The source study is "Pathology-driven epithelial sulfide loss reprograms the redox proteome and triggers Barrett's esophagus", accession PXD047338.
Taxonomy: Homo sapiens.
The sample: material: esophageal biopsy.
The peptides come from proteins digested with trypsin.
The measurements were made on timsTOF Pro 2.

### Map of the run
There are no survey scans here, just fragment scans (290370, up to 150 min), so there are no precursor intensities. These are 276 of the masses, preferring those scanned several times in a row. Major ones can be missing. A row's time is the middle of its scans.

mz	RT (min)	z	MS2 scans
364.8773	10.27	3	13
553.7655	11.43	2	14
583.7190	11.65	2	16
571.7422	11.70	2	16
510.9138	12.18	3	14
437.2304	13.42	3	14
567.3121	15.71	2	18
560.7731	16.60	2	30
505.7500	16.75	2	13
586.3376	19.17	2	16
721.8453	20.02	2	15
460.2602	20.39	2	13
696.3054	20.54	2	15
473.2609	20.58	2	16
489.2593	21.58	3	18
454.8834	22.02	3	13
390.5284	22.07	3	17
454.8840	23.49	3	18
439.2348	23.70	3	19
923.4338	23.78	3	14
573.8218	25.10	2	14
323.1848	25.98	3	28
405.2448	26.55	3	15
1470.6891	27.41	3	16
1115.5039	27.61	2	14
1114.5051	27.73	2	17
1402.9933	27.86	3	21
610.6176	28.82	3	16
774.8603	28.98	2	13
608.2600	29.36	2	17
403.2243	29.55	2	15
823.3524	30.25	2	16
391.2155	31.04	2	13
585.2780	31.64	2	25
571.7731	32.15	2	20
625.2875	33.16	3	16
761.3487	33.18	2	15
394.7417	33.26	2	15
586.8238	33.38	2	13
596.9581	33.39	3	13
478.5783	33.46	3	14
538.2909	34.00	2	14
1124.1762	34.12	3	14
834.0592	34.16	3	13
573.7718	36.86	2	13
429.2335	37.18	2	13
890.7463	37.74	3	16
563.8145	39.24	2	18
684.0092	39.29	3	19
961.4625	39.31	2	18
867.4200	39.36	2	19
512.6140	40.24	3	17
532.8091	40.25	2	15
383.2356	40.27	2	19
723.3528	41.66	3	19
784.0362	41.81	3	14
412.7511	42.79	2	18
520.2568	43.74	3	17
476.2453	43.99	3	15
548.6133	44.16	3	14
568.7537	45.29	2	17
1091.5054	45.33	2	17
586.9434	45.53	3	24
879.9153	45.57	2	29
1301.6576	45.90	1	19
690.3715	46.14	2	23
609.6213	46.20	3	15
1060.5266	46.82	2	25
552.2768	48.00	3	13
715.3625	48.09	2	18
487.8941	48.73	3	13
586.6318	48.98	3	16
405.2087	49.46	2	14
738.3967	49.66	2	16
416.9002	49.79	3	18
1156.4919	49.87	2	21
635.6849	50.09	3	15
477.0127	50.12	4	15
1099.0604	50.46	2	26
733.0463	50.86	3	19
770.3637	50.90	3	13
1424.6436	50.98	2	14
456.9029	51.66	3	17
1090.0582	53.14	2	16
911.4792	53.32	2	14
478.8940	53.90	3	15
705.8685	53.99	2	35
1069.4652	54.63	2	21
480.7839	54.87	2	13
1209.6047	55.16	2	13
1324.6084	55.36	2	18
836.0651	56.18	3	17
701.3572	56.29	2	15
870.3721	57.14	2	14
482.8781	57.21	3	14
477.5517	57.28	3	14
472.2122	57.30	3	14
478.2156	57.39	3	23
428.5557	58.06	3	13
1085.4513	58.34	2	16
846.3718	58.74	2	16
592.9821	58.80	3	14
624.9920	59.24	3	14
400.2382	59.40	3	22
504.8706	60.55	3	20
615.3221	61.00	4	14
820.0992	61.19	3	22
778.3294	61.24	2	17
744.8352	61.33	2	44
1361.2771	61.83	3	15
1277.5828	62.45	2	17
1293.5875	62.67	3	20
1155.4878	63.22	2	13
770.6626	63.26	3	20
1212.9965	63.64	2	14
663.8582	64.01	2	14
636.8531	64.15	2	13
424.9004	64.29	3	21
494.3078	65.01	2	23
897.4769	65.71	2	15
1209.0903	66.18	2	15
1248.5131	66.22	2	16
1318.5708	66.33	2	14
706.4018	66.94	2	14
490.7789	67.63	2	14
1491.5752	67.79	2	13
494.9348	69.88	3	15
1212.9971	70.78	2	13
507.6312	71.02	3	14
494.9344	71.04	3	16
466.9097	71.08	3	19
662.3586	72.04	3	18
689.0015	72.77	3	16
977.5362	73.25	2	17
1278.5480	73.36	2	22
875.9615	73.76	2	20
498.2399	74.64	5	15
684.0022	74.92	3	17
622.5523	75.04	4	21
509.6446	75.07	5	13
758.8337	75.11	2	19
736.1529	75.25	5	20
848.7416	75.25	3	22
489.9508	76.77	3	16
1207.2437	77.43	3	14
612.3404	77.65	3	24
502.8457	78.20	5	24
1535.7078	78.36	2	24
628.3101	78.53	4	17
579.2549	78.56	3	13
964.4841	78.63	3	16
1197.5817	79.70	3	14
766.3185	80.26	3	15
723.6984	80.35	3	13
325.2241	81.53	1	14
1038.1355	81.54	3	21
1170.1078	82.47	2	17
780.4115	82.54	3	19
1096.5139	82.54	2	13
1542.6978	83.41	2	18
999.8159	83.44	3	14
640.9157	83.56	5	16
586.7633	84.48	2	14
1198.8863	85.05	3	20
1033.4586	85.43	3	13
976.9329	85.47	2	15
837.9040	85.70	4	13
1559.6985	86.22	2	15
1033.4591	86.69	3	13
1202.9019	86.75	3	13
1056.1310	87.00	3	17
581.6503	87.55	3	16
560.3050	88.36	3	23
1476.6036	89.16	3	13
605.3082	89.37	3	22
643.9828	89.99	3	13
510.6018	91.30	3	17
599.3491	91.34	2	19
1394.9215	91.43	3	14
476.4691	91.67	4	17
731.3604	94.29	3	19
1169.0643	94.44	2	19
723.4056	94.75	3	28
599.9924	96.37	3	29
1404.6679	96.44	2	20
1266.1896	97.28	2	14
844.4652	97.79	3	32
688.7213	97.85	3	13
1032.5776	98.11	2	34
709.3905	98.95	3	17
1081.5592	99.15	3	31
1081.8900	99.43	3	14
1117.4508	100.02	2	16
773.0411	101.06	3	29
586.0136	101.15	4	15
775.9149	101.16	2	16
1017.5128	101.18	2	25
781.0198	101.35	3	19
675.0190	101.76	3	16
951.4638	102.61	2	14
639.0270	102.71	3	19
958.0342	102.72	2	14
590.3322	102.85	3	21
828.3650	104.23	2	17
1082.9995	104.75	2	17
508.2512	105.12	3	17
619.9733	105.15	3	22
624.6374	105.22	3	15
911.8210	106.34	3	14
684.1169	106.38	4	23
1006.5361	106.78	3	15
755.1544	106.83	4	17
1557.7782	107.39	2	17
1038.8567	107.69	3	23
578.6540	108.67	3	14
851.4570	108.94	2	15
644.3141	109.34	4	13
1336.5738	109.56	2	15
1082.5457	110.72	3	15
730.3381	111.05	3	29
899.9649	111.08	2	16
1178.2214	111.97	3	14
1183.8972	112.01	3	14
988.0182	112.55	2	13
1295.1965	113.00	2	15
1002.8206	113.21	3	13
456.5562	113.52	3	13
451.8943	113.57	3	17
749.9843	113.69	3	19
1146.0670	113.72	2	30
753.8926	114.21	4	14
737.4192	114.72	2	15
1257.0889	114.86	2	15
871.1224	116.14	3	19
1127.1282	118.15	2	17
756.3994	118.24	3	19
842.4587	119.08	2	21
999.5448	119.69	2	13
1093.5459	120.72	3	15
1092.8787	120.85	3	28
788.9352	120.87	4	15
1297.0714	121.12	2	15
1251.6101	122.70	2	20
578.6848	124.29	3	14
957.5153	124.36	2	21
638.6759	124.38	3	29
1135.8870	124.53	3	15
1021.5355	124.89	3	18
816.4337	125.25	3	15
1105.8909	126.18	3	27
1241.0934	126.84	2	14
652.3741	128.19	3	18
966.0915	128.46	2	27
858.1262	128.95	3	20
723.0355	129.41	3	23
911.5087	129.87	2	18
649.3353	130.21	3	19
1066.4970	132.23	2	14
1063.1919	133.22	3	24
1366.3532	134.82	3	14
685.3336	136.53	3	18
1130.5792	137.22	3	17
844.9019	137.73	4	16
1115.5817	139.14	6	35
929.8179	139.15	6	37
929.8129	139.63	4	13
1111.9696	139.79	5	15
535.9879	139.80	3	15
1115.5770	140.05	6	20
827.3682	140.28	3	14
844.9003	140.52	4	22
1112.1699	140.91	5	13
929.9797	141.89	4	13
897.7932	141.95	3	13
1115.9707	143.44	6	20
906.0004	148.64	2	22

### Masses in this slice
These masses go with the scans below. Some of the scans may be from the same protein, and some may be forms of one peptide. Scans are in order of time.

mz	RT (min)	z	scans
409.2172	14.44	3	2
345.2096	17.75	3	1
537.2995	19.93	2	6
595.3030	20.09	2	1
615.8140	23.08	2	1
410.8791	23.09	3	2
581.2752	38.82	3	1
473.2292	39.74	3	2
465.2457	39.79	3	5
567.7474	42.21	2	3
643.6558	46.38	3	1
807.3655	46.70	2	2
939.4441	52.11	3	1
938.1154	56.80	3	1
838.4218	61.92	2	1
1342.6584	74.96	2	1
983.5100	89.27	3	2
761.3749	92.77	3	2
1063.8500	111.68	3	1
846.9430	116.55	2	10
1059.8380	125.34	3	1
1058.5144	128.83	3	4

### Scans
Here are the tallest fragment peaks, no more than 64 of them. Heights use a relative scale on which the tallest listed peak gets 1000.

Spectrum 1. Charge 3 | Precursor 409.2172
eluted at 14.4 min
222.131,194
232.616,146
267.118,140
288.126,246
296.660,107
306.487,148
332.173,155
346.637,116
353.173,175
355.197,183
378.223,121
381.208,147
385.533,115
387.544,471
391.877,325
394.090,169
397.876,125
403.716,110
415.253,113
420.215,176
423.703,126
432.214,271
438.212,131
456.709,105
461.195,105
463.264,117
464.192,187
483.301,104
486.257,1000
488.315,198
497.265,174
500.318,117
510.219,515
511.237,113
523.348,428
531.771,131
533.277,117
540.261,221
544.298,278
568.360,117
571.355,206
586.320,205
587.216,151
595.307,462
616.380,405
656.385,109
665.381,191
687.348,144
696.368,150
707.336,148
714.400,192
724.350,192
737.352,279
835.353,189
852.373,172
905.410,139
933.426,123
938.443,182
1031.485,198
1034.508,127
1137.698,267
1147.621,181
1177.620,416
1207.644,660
Annotation: no assignments
Match: unassigned

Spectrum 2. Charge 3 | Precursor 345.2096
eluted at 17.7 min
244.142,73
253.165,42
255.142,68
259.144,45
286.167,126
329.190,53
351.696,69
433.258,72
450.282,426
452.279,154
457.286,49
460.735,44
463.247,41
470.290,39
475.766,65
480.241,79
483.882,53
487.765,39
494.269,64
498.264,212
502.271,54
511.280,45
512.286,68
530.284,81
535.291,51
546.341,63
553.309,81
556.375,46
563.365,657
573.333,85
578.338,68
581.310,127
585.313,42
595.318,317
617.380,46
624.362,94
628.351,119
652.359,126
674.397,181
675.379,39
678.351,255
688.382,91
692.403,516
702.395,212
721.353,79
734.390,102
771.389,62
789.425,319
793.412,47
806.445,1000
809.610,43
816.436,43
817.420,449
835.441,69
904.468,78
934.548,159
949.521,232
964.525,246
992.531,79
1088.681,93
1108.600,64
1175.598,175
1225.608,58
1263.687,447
Annotation: y3 +FKR 450.282; y4 +L 563.365; y5 +E 692.403; y6 +N 806.445; y7 +K 934.548; y3-NH3 433.258; y4-NH3 546.341; y5-H2O 674.397; y5-NH3 675.379; y6-NH3 789.425
Match: VKNELFKR - secure
Protein: Hydroxyacyl-coenzyme A dehydrogenase, mitochondrial (HADH, Q16836)
Likely co-fragmented peptide: LASRPTRPPEPR (4+), giving y4 498.264; y5 595.318; y8 949.521; y11 1263.687

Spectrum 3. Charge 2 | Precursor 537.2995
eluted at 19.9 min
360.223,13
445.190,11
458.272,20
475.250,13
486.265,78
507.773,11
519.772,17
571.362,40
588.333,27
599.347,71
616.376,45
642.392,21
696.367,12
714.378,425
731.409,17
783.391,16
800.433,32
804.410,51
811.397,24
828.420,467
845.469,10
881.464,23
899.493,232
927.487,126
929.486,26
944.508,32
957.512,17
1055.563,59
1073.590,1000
Annotation: y3 +NVK 360.223; y4 +D 475.250; y5 +I 588.333; y7 +SE 804.410; b4 486.265; b5 +I 599.347; b6 +D 714.378; b7 +N 828.420; b8 +V 927.487; b6-H2O 696.367; b7-NH3 811.397; a4 458.272; a8 899.493; precursor 1073.590; internal-SEID 445.190
Match: LRSEIDNVK - secure
Protein: Keratin, type II cytoskeletal 1 (KRT1, P04264) (or a close relative), a common contaminant

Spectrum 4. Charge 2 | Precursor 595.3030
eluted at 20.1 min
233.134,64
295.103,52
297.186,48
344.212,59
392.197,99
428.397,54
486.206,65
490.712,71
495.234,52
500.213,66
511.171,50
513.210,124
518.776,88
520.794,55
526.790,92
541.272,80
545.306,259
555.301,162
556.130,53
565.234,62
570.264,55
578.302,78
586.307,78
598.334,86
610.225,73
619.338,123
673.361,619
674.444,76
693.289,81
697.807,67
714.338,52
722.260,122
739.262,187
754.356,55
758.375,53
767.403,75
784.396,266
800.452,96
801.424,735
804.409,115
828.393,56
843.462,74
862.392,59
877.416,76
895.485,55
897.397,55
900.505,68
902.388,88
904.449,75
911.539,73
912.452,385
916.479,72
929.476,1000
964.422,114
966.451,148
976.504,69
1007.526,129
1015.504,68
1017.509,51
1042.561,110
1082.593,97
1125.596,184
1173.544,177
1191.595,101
Annotation: y4 545.306; y5 +Q 673.361; y6 +Q 801.424; y7 +Q 929.476; y8 +L 1042.561; b7 902.388; b8 +L 1015.504; y6-NH3 784.396; y7-NH3 912.452; b4-NH3 500.213; a2 233.134; precursor-H2O^2 586.307
Match: M[Oxidation]LQQQEQLR - secure
Protein: Pericentriolar material 1 protein (PCM1, Q15154)

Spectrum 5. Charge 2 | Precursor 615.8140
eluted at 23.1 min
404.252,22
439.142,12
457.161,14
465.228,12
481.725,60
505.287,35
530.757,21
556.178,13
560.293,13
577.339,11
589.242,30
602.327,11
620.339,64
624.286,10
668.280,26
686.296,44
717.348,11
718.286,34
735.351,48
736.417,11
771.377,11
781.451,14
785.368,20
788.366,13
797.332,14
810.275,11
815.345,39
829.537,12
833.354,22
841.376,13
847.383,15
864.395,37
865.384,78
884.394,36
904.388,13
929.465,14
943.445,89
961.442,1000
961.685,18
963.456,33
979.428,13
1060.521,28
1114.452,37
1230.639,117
Annotation: y3 +KEK 404.252; y6 +DDT 735.351; y7 +E 864.395; y8 +P 961.442; y9 +V 1060.521; y9^2 530.757; y6-H2O 717.348; y7-NH3 847.383; y8-H2O 943.445; internal-PEDDTK 686.296
Match: GLVPEDDTKEK - secure
Protein: Splicing factor 3A subunit 1 (SF3A1, Q15459)

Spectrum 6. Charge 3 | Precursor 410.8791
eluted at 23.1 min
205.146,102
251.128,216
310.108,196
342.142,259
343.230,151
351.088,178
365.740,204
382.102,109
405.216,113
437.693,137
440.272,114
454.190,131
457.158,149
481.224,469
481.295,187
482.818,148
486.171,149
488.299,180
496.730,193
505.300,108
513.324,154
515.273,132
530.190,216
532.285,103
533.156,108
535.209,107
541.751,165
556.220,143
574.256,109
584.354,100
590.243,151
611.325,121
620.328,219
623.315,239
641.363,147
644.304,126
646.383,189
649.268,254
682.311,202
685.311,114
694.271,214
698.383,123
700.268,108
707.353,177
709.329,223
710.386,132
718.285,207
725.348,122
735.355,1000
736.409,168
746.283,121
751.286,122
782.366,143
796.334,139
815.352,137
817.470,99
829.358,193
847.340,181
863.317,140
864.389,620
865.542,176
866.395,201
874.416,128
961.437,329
Same neutral mass as scan 5, at another charge and at about the same time. Recurring here: scan 5's y6, y7 and y8.
Annotation: y4 505.300; y5 +D 620.328; y6 +D 735.355; y7 +E 864.389; y8 +P 961.437; y8^2 481.224; internal-PEDD 457.158
Match: GLVPEDDTKEK - secure
Protein: Splicing factor 3A subunit 1 (SF3A1, Q15459)

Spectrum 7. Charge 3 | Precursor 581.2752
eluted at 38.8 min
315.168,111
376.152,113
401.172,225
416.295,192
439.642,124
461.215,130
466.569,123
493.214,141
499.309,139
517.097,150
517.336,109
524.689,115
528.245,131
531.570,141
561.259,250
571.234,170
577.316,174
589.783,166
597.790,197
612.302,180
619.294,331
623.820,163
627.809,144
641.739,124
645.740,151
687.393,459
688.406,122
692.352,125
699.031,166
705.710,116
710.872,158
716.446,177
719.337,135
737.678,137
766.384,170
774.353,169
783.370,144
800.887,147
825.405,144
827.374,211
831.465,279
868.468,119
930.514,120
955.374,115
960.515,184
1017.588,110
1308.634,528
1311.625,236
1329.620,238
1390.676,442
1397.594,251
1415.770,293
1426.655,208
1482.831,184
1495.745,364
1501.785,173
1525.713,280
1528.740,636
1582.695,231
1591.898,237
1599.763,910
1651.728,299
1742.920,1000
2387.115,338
Annotation: y3 +LRK 416.295; y4 +T 517.336; y6 +AQ 716.446; y7 +D 831.465; y8 +E 960.515; y10^2 +AM[Dioxidation] 597.790; y11 +N 1308.634; y14 +SGF 1599.763; b7 619.294; y12-H2O^2 719.337; y14-NH3 1582.695; y15-NH3^2 827.374
Match: AASGFNAM[Dioxidation]EDAQTLRK - probable
Protein: Annexin A4 (ANXA4, P09525)

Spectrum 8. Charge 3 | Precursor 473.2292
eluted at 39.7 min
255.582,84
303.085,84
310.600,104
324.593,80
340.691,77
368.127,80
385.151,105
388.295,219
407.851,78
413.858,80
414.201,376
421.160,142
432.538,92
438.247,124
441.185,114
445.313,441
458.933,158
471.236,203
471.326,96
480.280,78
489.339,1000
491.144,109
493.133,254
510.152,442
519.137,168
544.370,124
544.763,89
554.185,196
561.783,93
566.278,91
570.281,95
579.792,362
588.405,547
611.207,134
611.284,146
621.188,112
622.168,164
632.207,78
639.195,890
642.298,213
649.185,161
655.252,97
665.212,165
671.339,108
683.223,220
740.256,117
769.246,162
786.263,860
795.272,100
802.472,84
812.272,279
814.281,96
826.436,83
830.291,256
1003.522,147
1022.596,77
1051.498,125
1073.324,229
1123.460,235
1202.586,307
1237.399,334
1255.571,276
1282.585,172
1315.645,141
Annotation: y3 +IKK 388.295; y4 +T 489.339; y5 +V 588.405; y9^2 566.278; y10 +A 1202.586; b5 554.185; b6 +E 683.223; b7 +F 830.291; y4-H2O 471.326; b6-H2O 665.212; b7-H2O 812.272
Match: TNAENEFVTIKK, carrying an aluminium ion in place of three protons (+23.958 Da) at an undetermined site - probable
Protein: Keratin, type II cytoskeletal 1 (KRT1, P04264) (or a close relative), a common contaminant

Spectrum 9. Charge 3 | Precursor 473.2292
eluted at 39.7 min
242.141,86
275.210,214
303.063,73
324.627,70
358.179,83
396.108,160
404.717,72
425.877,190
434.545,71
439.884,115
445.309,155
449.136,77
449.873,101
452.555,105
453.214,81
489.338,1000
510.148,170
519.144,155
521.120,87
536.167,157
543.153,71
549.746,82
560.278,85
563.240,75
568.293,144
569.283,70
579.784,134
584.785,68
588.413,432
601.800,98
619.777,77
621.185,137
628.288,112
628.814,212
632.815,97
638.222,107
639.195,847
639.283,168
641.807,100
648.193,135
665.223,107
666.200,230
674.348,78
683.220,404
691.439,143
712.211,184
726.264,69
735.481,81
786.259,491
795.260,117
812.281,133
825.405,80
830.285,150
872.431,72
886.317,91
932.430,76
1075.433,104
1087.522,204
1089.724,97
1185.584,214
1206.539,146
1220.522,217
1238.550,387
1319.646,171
Annotation: y2 +KK 275.210; y4 +TI 489.338; y5 +V 588.413; y6 +F 735.481; y10^2 601.800; b6 683.220; b7 +F 830.285; y10-NH3 1185.584; b5-H2O 536.167; b6-H2O 665.223; b6-NH3 666.200; b7-H2O 812.281
Match: TNAENEFVTIKK plus an aluminium ion in place of three protons (+23.958 Da), site not determined - outside chance
Protein: Keratin, type II cytoskeletal 1 (KRT1, P04264) (or a close relative), a common contaminant, if the peptide is right

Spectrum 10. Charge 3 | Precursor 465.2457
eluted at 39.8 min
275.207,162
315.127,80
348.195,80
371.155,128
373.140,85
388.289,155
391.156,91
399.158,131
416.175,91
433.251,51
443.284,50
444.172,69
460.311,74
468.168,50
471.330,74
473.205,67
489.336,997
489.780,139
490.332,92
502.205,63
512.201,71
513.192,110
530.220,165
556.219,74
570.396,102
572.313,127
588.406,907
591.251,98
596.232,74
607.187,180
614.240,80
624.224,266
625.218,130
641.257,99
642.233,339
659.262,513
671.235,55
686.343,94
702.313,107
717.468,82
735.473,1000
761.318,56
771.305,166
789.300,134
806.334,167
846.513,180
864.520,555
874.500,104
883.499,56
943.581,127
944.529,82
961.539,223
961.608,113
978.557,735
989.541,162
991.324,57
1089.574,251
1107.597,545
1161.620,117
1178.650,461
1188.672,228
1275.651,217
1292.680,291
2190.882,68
Against scan 8, the neutral mass is about 23.95 Da lighter. The peaks in common include scan 8's y3, y4 and y5. Moved by the same mass: that scan's b6 to 659.262, b7 to 806.334, y10 to 1178.650.
Annotation: y2 +KK 275.207; y3 +I 388.289; y4 +T 489.336; y5 +V 588.406; y6 +F 735.473; y7 +E 864.520; y8 +N 978.557; y8^2 489.780; y9 +E 1107.597; y10 +A 1178.650; y11 +N 1292.680; b4 416.175; b5 +N 530.220; b6 +E 659.262; b7 +F 806.334; y4-H2O 471.330; y5-H2O 570.396; y6-H2O 717.468; y7-H2O 846.513; y8-NH3 961.539; y9-H2O 1089.574; y10-NH3 1161.620; y11-NH3 1275.651; b5-H2O 512.201; b5-NH3 513.192; b6-H2O 641.257; b6-NH3 642.233; b7-NH3 789.300; internal-NAE 315.127; internal-AENE 444.172
Match: TNAENEFVTIKK - secure
Protein: Keratin, type II cytoskeletal 1 (KRT1, P04264) (or a close relative), a common contaminant

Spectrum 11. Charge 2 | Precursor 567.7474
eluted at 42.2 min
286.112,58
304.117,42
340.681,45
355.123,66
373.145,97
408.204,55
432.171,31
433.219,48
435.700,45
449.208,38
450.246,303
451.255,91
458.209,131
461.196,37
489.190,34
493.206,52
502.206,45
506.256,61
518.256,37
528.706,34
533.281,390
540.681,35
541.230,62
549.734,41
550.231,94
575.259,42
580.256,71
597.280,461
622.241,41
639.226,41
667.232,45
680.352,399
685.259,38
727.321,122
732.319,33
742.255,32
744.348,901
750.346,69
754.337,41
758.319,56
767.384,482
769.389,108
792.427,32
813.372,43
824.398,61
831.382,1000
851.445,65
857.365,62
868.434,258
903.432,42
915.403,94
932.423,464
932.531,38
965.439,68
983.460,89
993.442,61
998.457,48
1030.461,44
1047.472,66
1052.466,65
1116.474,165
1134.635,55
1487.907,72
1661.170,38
Annotation: y3 +FQR 450.246; y4 +M[Oxidation] 597.280; y5 +F 744.348; y6 +S 831.382; y7 +T 932.423; y8 +D 1047.472; b3 +SDT 304.117; b6 +SFM[Oxidation] 685.259; y3-NH3 433.219; y4-CH4SO 533.281; y4-NH3 580.256; y5-CH4SO 680.352; y5-NH3 727.321; y6-CH4SO 767.384; y6-H2O 813.372; y7-CH4SO 868.434; y7-NH3 915.403; y7-NH3^2 458.209; y8-CH4SO 983.460; b6-H2O 667.232
Match: SDTSFM[Oxidation]FQR - secure
Protein: Annexin A4 (ANXA4, P09525)

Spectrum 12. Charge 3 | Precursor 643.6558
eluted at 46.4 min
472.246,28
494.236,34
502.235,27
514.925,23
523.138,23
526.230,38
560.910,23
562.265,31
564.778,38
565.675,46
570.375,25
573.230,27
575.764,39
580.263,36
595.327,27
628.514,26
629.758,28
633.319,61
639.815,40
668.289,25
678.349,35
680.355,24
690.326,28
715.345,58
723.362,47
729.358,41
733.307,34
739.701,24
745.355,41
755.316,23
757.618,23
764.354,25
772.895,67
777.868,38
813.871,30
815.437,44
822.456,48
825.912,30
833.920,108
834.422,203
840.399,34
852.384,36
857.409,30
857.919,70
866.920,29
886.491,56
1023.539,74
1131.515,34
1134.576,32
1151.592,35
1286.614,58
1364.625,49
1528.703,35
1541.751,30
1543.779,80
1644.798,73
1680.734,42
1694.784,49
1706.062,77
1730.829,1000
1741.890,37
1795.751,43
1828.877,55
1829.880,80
Annotation: y6 815.437; y7 +A 886.491; y8 +H 1023.539; y9 +Q 1151.592; y10^2 +N 633.319; y14 1730.829; y15 +V 1829.880; y9-NH3 1134.576; y13-NH3^2 813.871; y14-NH3^2 857.409; b13-H2O^2 745.355
Match: VVSTNYNQHAM[Oxidation]VFFKK - probable
Protein: Neutrophil gelatinase-associated lipocalin (LCN2, P80188)

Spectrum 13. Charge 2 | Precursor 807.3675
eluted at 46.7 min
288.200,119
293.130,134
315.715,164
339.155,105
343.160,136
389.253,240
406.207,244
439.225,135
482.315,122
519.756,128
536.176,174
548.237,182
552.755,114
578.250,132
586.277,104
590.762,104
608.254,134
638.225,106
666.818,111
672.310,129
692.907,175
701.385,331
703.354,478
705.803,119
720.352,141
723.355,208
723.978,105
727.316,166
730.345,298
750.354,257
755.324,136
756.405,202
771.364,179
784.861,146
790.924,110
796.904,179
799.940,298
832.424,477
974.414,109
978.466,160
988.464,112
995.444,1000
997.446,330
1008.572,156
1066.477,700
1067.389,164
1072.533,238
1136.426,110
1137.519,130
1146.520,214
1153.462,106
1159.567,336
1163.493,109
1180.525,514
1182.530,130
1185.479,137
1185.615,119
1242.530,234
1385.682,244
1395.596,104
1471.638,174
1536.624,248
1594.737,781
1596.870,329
Compared with scan 7, the neutral mass is about 128.08 Da lighter. Moved by the same mass: scan 7's y4 to 389.253 (y3 here), y8 to 832.424 (y7 here), y11 to 1180.525 (y10 here).
Annotation: y2 +LR 288.200; y3 +T 389.253; y7 832.424; y8 +M[Dioxidation] 995.444; y9 +A 1066.477; y10 +N 1180.525; y10^2 590.762; y13 +SGF 1471.638; b6 548.237; y10-NH3 1163.493; y13-H2O^2 727.316
Match: AASGFNAM[Dioxidation]EDAQTLR - probable
Protein: Annexin A4 (ANXA4, P09525)

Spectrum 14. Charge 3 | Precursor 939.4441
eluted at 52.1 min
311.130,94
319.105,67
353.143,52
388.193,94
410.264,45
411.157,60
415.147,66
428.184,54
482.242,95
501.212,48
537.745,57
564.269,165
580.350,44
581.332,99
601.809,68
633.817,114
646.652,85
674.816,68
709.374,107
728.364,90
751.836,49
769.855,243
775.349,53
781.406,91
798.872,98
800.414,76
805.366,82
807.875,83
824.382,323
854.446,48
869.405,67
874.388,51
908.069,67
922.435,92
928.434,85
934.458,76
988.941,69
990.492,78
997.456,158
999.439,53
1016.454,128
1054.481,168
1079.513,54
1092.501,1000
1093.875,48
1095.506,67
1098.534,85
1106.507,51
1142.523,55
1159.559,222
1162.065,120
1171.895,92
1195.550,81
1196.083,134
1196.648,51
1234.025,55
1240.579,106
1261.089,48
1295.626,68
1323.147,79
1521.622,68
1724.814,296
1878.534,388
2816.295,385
Annotation: y5 564.269; y7 +PY 824.382; y10 +PGN 1092.501; y12^2 +QQ 674.816; y13^2 +W[Trp->Kynurenin] 769.855; y14^2 +A 805.366; y15^2 +Q 869.405; y18^2 +QNQ 1054.481; y20^2 +PI 1159.559; y24^2 1323.147; b5 428.184; b8 +API 709.374; b11 +QNQ 1079.513; b16 1724.814; y10-H2O^2 537.745; b5-NH3 411.157; precursor 2816.295
Match: GNQGAAPIQNQQAW[Trp->Kynurenin]QQPGNPYSSSQR - uncertain
Protein: Cysteine-rich tail protein 1 (CYSRT1, A8MQ03), if the peptide is right

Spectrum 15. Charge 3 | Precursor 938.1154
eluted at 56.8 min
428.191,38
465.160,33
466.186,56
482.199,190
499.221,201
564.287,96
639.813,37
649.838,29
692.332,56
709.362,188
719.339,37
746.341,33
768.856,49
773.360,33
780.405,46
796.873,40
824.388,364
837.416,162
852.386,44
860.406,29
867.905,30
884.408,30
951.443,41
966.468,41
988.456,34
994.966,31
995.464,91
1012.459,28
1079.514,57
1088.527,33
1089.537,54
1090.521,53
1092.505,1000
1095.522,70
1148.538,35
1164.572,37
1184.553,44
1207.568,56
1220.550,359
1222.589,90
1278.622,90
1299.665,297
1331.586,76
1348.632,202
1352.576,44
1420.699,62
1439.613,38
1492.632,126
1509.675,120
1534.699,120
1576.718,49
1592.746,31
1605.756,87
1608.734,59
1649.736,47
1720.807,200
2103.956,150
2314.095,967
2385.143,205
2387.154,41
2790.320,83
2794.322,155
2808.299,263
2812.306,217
Annotation: y7 824.388; y9 +GN 995.464; y10 +P 1092.505; y11 +Q 1220.550; y12 +Q 1348.632; y13 +W 1534.699; y14 +A 1605.756; y17^2 +NQQ 988.456; y18 +Q 2103.956; y20 +PI 2314.095; y21 +A 2385.143; b5 428.191; b6 +A 499.221; b8 +PI 709.362; b9 +Q 837.416; b11 +NQ 1079.514; b12 +Q 1207.568; b13 +A 1278.622; b15 +WQ 1592.746; b16 +Q 1720.807; y12-NH3 1331.586; y20-H2O^2 1148.538; y21-NH3^2 1184.553; b6-NH3 482.199; b8-NH3 692.332; precursor 2812.306
Match: GNQGAAPIQNQQAWQQPGNPYSSSQR - probable
Protein: Cysteine-rich tail protein 1 (CYSRT1, A8MQ03)

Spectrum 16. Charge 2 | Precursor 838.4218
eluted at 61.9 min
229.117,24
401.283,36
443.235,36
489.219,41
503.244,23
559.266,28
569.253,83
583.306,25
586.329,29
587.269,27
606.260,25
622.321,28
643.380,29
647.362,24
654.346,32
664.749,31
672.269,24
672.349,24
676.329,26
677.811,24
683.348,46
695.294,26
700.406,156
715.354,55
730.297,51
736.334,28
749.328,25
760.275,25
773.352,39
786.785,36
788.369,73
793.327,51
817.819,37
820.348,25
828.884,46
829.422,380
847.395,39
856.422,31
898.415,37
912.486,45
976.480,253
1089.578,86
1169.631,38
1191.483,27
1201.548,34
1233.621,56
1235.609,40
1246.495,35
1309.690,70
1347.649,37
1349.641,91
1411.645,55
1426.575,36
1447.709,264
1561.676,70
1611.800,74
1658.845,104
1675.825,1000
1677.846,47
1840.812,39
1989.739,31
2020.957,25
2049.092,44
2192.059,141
Annotation: y3 +ILR 401.283; y6 +GGQ 643.380; y7 +G 700.406; y9 +M[Oxidation]E 976.480; y10 +I 1089.578; y12 +GS 1233.621; y14 +VD 1447.709; b2 +VE 229.117; b6 587.269; b8 +IM[Oxidation] 847.395; y9-CH4SO 912.486; y14-H2O^2 715.354; b6-H2O 569.253; a6 559.266; precursor-H2O^2 829.422; precursor 1675.825
Match: VEVDGSIM[Oxidation]EGGGQILR - secure
Protein: RNA 3'-terminal phosphate cyclase (RTCA, O00442)

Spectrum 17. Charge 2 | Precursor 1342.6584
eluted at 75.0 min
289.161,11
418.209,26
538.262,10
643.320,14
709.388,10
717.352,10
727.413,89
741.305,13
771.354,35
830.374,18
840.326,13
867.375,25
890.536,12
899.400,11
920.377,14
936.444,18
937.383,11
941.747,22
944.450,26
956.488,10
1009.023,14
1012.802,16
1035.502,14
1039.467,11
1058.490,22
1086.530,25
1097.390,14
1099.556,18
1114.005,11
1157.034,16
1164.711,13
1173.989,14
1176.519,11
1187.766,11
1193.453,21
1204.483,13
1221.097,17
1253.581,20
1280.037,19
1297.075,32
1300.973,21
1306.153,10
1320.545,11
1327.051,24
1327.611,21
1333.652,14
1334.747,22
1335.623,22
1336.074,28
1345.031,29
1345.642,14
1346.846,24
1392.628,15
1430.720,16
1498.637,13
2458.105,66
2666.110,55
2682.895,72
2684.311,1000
Annotation: y2 +NR 289.161; y3 +E 418.209; y6 +PVI 727.413; y9 +EET 1086.530; y24 2458.105; b8 771.354; b10 +GA 899.400; y6-H2O 709.388; b12-H2O 1039.467; precursor-H2O^2 1333.652
Match: IIEDGDGAGAGTTVNNLEETPVIENR - probable
Protein: Pericentriolar material 1 protein (PCM1, Q15154)

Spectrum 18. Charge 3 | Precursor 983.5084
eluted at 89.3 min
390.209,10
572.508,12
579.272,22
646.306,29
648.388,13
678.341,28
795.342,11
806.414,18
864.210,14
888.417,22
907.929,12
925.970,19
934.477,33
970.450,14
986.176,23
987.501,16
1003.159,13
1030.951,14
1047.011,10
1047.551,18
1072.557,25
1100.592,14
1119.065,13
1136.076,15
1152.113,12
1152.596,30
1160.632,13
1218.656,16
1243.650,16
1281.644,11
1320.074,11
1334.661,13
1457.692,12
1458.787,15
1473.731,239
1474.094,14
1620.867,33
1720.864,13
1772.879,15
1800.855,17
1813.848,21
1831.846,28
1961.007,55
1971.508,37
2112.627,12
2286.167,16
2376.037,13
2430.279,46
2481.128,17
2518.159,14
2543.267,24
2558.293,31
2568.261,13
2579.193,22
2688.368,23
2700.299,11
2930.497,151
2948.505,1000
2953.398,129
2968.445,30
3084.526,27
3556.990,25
Annotation: y5 579.272; y6 +V 678.341; y7 +Q 806.414; y8 +Q 934.477; y9 +L 1047.551; y10 +L 1160.632; y14 1720.864; y19^2 1152.113; y22 +EQQ 2688.368; b3 +FLE 390.209; b7 888.417; b8 +V 987.501; b9 +L 1100.592; b18^2 1136.076; y12-H2O 1473.731; y19-NH3 2286.167; b8-NH3 970.450; b21-H2O 2568.261
Match: FLEQQNQVLQTKW[Oxidation]ELLQQVDTSTR - favoured
Protein: Keratin, type II cytoskeletal 1 (KRT1, P04264) (or a close relative), a common contaminant, if the peptide is right

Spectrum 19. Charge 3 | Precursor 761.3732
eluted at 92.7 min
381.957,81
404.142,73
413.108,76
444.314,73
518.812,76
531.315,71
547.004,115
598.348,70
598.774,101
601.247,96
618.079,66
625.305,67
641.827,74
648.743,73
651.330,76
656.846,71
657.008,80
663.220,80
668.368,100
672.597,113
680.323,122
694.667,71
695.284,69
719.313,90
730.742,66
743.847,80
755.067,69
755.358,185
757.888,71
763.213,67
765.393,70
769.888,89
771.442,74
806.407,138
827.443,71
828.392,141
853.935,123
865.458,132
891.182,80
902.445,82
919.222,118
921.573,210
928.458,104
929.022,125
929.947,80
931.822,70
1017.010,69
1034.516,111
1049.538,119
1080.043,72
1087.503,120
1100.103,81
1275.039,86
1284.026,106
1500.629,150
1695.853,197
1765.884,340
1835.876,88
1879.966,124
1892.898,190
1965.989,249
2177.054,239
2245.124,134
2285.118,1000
Annotation: y4 444.314; y9 921.573; y10^2 +N[Deamidated] 518.812; y16 1765.884; y18 +SL 1965.989; b4 404.142; y14-NH3^2 757.888; precursor-H2O^3 755.358
Match: DSNSLAYYNM[Oxidation]AN[Deamidated]GAVIHLALK - uncertain
Protein: Splicing factor 3A subunit 1 (SF3A1, Q15459), if the peptide is right

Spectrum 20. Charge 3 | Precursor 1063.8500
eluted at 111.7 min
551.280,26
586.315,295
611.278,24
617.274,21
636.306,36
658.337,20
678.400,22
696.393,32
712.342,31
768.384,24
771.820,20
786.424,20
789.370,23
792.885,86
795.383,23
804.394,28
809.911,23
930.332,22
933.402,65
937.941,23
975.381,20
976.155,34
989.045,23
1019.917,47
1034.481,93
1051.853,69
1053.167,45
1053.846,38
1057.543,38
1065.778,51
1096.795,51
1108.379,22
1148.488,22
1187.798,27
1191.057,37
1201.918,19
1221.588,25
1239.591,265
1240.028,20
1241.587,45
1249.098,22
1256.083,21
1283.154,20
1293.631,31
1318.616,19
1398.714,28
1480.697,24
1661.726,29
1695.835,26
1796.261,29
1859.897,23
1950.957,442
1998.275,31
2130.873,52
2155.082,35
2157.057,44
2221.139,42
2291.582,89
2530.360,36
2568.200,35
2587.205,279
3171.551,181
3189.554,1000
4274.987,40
Annotation: y9 1034.481; y12^2 +PAL 658.337; y15^2 +GPD 792.885; y19 1950.957; b10 1239.591; b17^2 937.941; b24^2 1293.631; b10-H2O 1221.588; b11-H2O 1318.616; b24-H2O 2568.200; precursor 3189.554
Match: KSDLFQEDLYPPTAGPDPALTAEEW[Oxidation]LGGR - outside chance
Protein: Coronin-1A (CORO1A, P31146), if the peptide is right

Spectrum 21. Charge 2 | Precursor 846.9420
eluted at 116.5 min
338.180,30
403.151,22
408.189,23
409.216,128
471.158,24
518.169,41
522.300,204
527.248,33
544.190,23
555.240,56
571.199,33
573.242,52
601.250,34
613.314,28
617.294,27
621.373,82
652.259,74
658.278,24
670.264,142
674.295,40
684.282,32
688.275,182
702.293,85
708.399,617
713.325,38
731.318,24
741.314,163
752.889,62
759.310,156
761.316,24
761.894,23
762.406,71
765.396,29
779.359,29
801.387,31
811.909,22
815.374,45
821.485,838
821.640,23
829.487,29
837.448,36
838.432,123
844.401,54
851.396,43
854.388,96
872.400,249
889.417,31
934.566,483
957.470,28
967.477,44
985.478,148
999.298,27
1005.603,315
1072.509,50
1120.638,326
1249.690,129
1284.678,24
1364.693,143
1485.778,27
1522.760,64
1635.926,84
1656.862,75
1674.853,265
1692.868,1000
Annotation: y2 +YR 338.180; y3 +A 409.216; y4 +L 522.300; y5 +V 621.373; y6 +S 708.399; y7 +I 821.485; y8 +I 934.566; y9 +A 1005.603; y10 +D 1120.638; y11 +E 1249.690; y12 +D 1364.693; y14 +GT 1522.760; y14^2 761.894; b6 573.242; b7 +D 688.275; b8 +A 759.310; b9 +I 872.400; b10 +I 985.478; b11 +S 1072.509; b13 +VL 1284.678; y14-H2O^2 752.889; b6-H2O 555.240; b7-H2O 670.264; b9-H2O 854.388; b10-H2O 967.477; a8 731.318; a9 844.401; precursor-NH3^2 838.432; precursor 1692.868
Match: GLGTDEDAIISVLAYR - secure
Protein: Annexin A4 (ANXA4, P09525)

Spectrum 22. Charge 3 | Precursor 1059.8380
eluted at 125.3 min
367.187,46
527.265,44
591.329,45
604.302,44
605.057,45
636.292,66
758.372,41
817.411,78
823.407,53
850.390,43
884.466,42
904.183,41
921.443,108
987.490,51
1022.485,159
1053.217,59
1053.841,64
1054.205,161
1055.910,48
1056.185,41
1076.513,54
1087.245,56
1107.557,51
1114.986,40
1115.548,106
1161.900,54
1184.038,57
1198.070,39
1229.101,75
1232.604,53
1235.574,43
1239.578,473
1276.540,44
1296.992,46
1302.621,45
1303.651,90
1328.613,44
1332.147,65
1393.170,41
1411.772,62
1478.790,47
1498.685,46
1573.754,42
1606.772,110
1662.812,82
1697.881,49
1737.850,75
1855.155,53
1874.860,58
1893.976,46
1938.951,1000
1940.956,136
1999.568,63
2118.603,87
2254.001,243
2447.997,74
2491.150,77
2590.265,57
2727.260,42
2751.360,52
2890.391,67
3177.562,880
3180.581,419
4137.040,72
Annotation: y7 850.390; y8 +A 921.443; y9 +T 1022.485; y12 +PAL 1303.651; y14^2 +PD 758.372; y19 1938.951; b9 1076.513; b10 +Y 1239.578; b15 1662.812; b17 +PD 1874.860; b23^2 1229.101; y14-NH3 1498.685; b15-NH3^2 823.407; precursor-H2O^3 1053.841
Match: KSDLFQEDLYPPTAGPDPALTAEEW[Trp->Kynurenin]LGGR - outside chance
Protein: Coronin-1A (CORO1A, P31146), if the peptide is right

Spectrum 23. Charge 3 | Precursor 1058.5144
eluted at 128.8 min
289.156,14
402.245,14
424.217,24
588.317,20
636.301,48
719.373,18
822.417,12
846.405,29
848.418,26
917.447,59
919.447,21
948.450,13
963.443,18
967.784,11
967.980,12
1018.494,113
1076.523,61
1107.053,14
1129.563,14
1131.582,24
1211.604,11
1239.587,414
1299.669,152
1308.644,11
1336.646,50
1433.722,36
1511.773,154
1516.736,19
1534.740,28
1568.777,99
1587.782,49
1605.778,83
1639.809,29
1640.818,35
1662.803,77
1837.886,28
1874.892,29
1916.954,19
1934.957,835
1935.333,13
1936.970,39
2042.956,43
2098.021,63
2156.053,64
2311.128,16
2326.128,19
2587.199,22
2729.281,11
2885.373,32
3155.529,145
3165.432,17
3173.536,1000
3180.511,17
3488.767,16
Annotation: y4 402.245; y5 +W 588.317; y7 +EE 846.405; y8 +A 917.447; y9 +T 1018.494; y10 +L 1131.582; y12 +PA 1299.669; y15 +GPD 1568.777; y16 +A 1639.809; y18 +PT 1837.886; y18^2 919.447; y19 +P 1934.957; y19^2 967.980; y20 +Y 2098.021; y22 +DL 2326.128; b6 719.373; b7 +E 848.418; b8 +D 963.443; b9 +L 1076.523; b10 +Y 1239.587; b11 +P 1336.646; b13 +PT 1534.740; b14 +A 1605.778; b15 +G 1662.803; b17 +PD 1874.892; b19 +PA 2042.956; b20 +L 2156.053; b26 2885.373; y19-H2O 1916.954; b13-H2O 1516.736; b14-H2O 1587.782; b22-NH3 2311.128; a11 1308.644; precursor 3173.536; internal-PPTAG 424.217; y16 M+1 1640.818
Match: KSDLFQEDLYPPTAGPDPALTAEEWLGGR - secure
Protein: Coronin-1A (CORO1A, P31146)

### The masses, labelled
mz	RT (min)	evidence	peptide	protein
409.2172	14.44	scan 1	unknown	-
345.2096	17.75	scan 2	VKNELFKR	HADH
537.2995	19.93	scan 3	LRSEIDNVK	KRT1 (or a close relative), a contaminant
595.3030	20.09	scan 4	M[Oxidation]LQQQEQLR	PCM1
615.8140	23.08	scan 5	GLVPEDDTKEK	SF3A1
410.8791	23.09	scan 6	GLVPEDDTKEK	SF3A1
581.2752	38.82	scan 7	AASGFNAM[Dioxidation]EDAQTLRK	ANXA4
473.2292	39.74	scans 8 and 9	TNAENEFVTIKK plus an aluminium ion in place of three protons (+23.958 Da), site not determined	KRT1 (or a close relative), a contaminant
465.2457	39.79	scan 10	TNAENEFVTIKK	KRT1 (or a close relative), a contaminant
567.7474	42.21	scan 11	SDTSFM[Oxidation]FQR	ANXA4
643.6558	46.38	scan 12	VVSTNYNQHAM[Oxidation]VFFKK	LCN2
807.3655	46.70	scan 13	AASGFNAM[Dioxidation]EDAQTLR	ANXA4
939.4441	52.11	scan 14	GNQGAAPIQNQQAW[Trp->Kynurenin]QQPGNPYSSSQR (only a guess)	CYSRT1, if the peptide is right
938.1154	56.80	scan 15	GNQGAAPIQNQQAWQQPGNPYSSSQR	CYSRT1
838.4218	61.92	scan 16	VEVDGSIM[Oxidation]EGGGQILR	RTCA
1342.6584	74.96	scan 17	IIEDGDGAGAGTTVNNLEETPVIENR	PCM1
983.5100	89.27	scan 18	FLEQQNQVLQTKW[Oxidation]ELLQQVDTSTR (uncertain)	KRT1 (or a close relative), a contaminant, if the peptide is right
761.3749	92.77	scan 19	DSNSLAYYNM[Oxidation]AN[Deamidated]GAVIHLALK (only a guess)	SF3A1, if the peptide is right
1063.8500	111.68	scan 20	KSDLFQEDLYPPTAGPDPALTAEEW[Oxidation]LGGR (only a guess)	CORO1A, if the peptide is right
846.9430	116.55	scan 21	GLGTDEDAIISVLAYR	ANXA4
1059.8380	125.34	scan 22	KSDLFQEDLYPPTAGPDPALTAEEW[Trp->Kynurenin]LGGR (only a guess)	CORO1A, if the peptide is right
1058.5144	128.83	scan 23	KSDLFQEDLYPPTAGPDPALTAEEWLGGR	CORO1A

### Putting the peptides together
- Scans 3, 8 and 10: 2 peptides of Keratin, type II cytoskeletal 1 (KRT1, P04264), a common contaminant. These scans cover residues 278-289 and 408-416 of its 644 residues. Scans 9 and 18 may belong here too.
- Scans 4 and 17: 2 peptides of Pericentriolar material 1 protein (PCM1, Q15154). These scans cover residues 286-294 and 1546-1571 of its 2024 residues.
- Scans 7, 11, 13 and 21: 4 peptides of Annexin A4 (ANXA4, P09525). These scans cover residues 10-25, 29-44 and 142-150 of its 319 residues.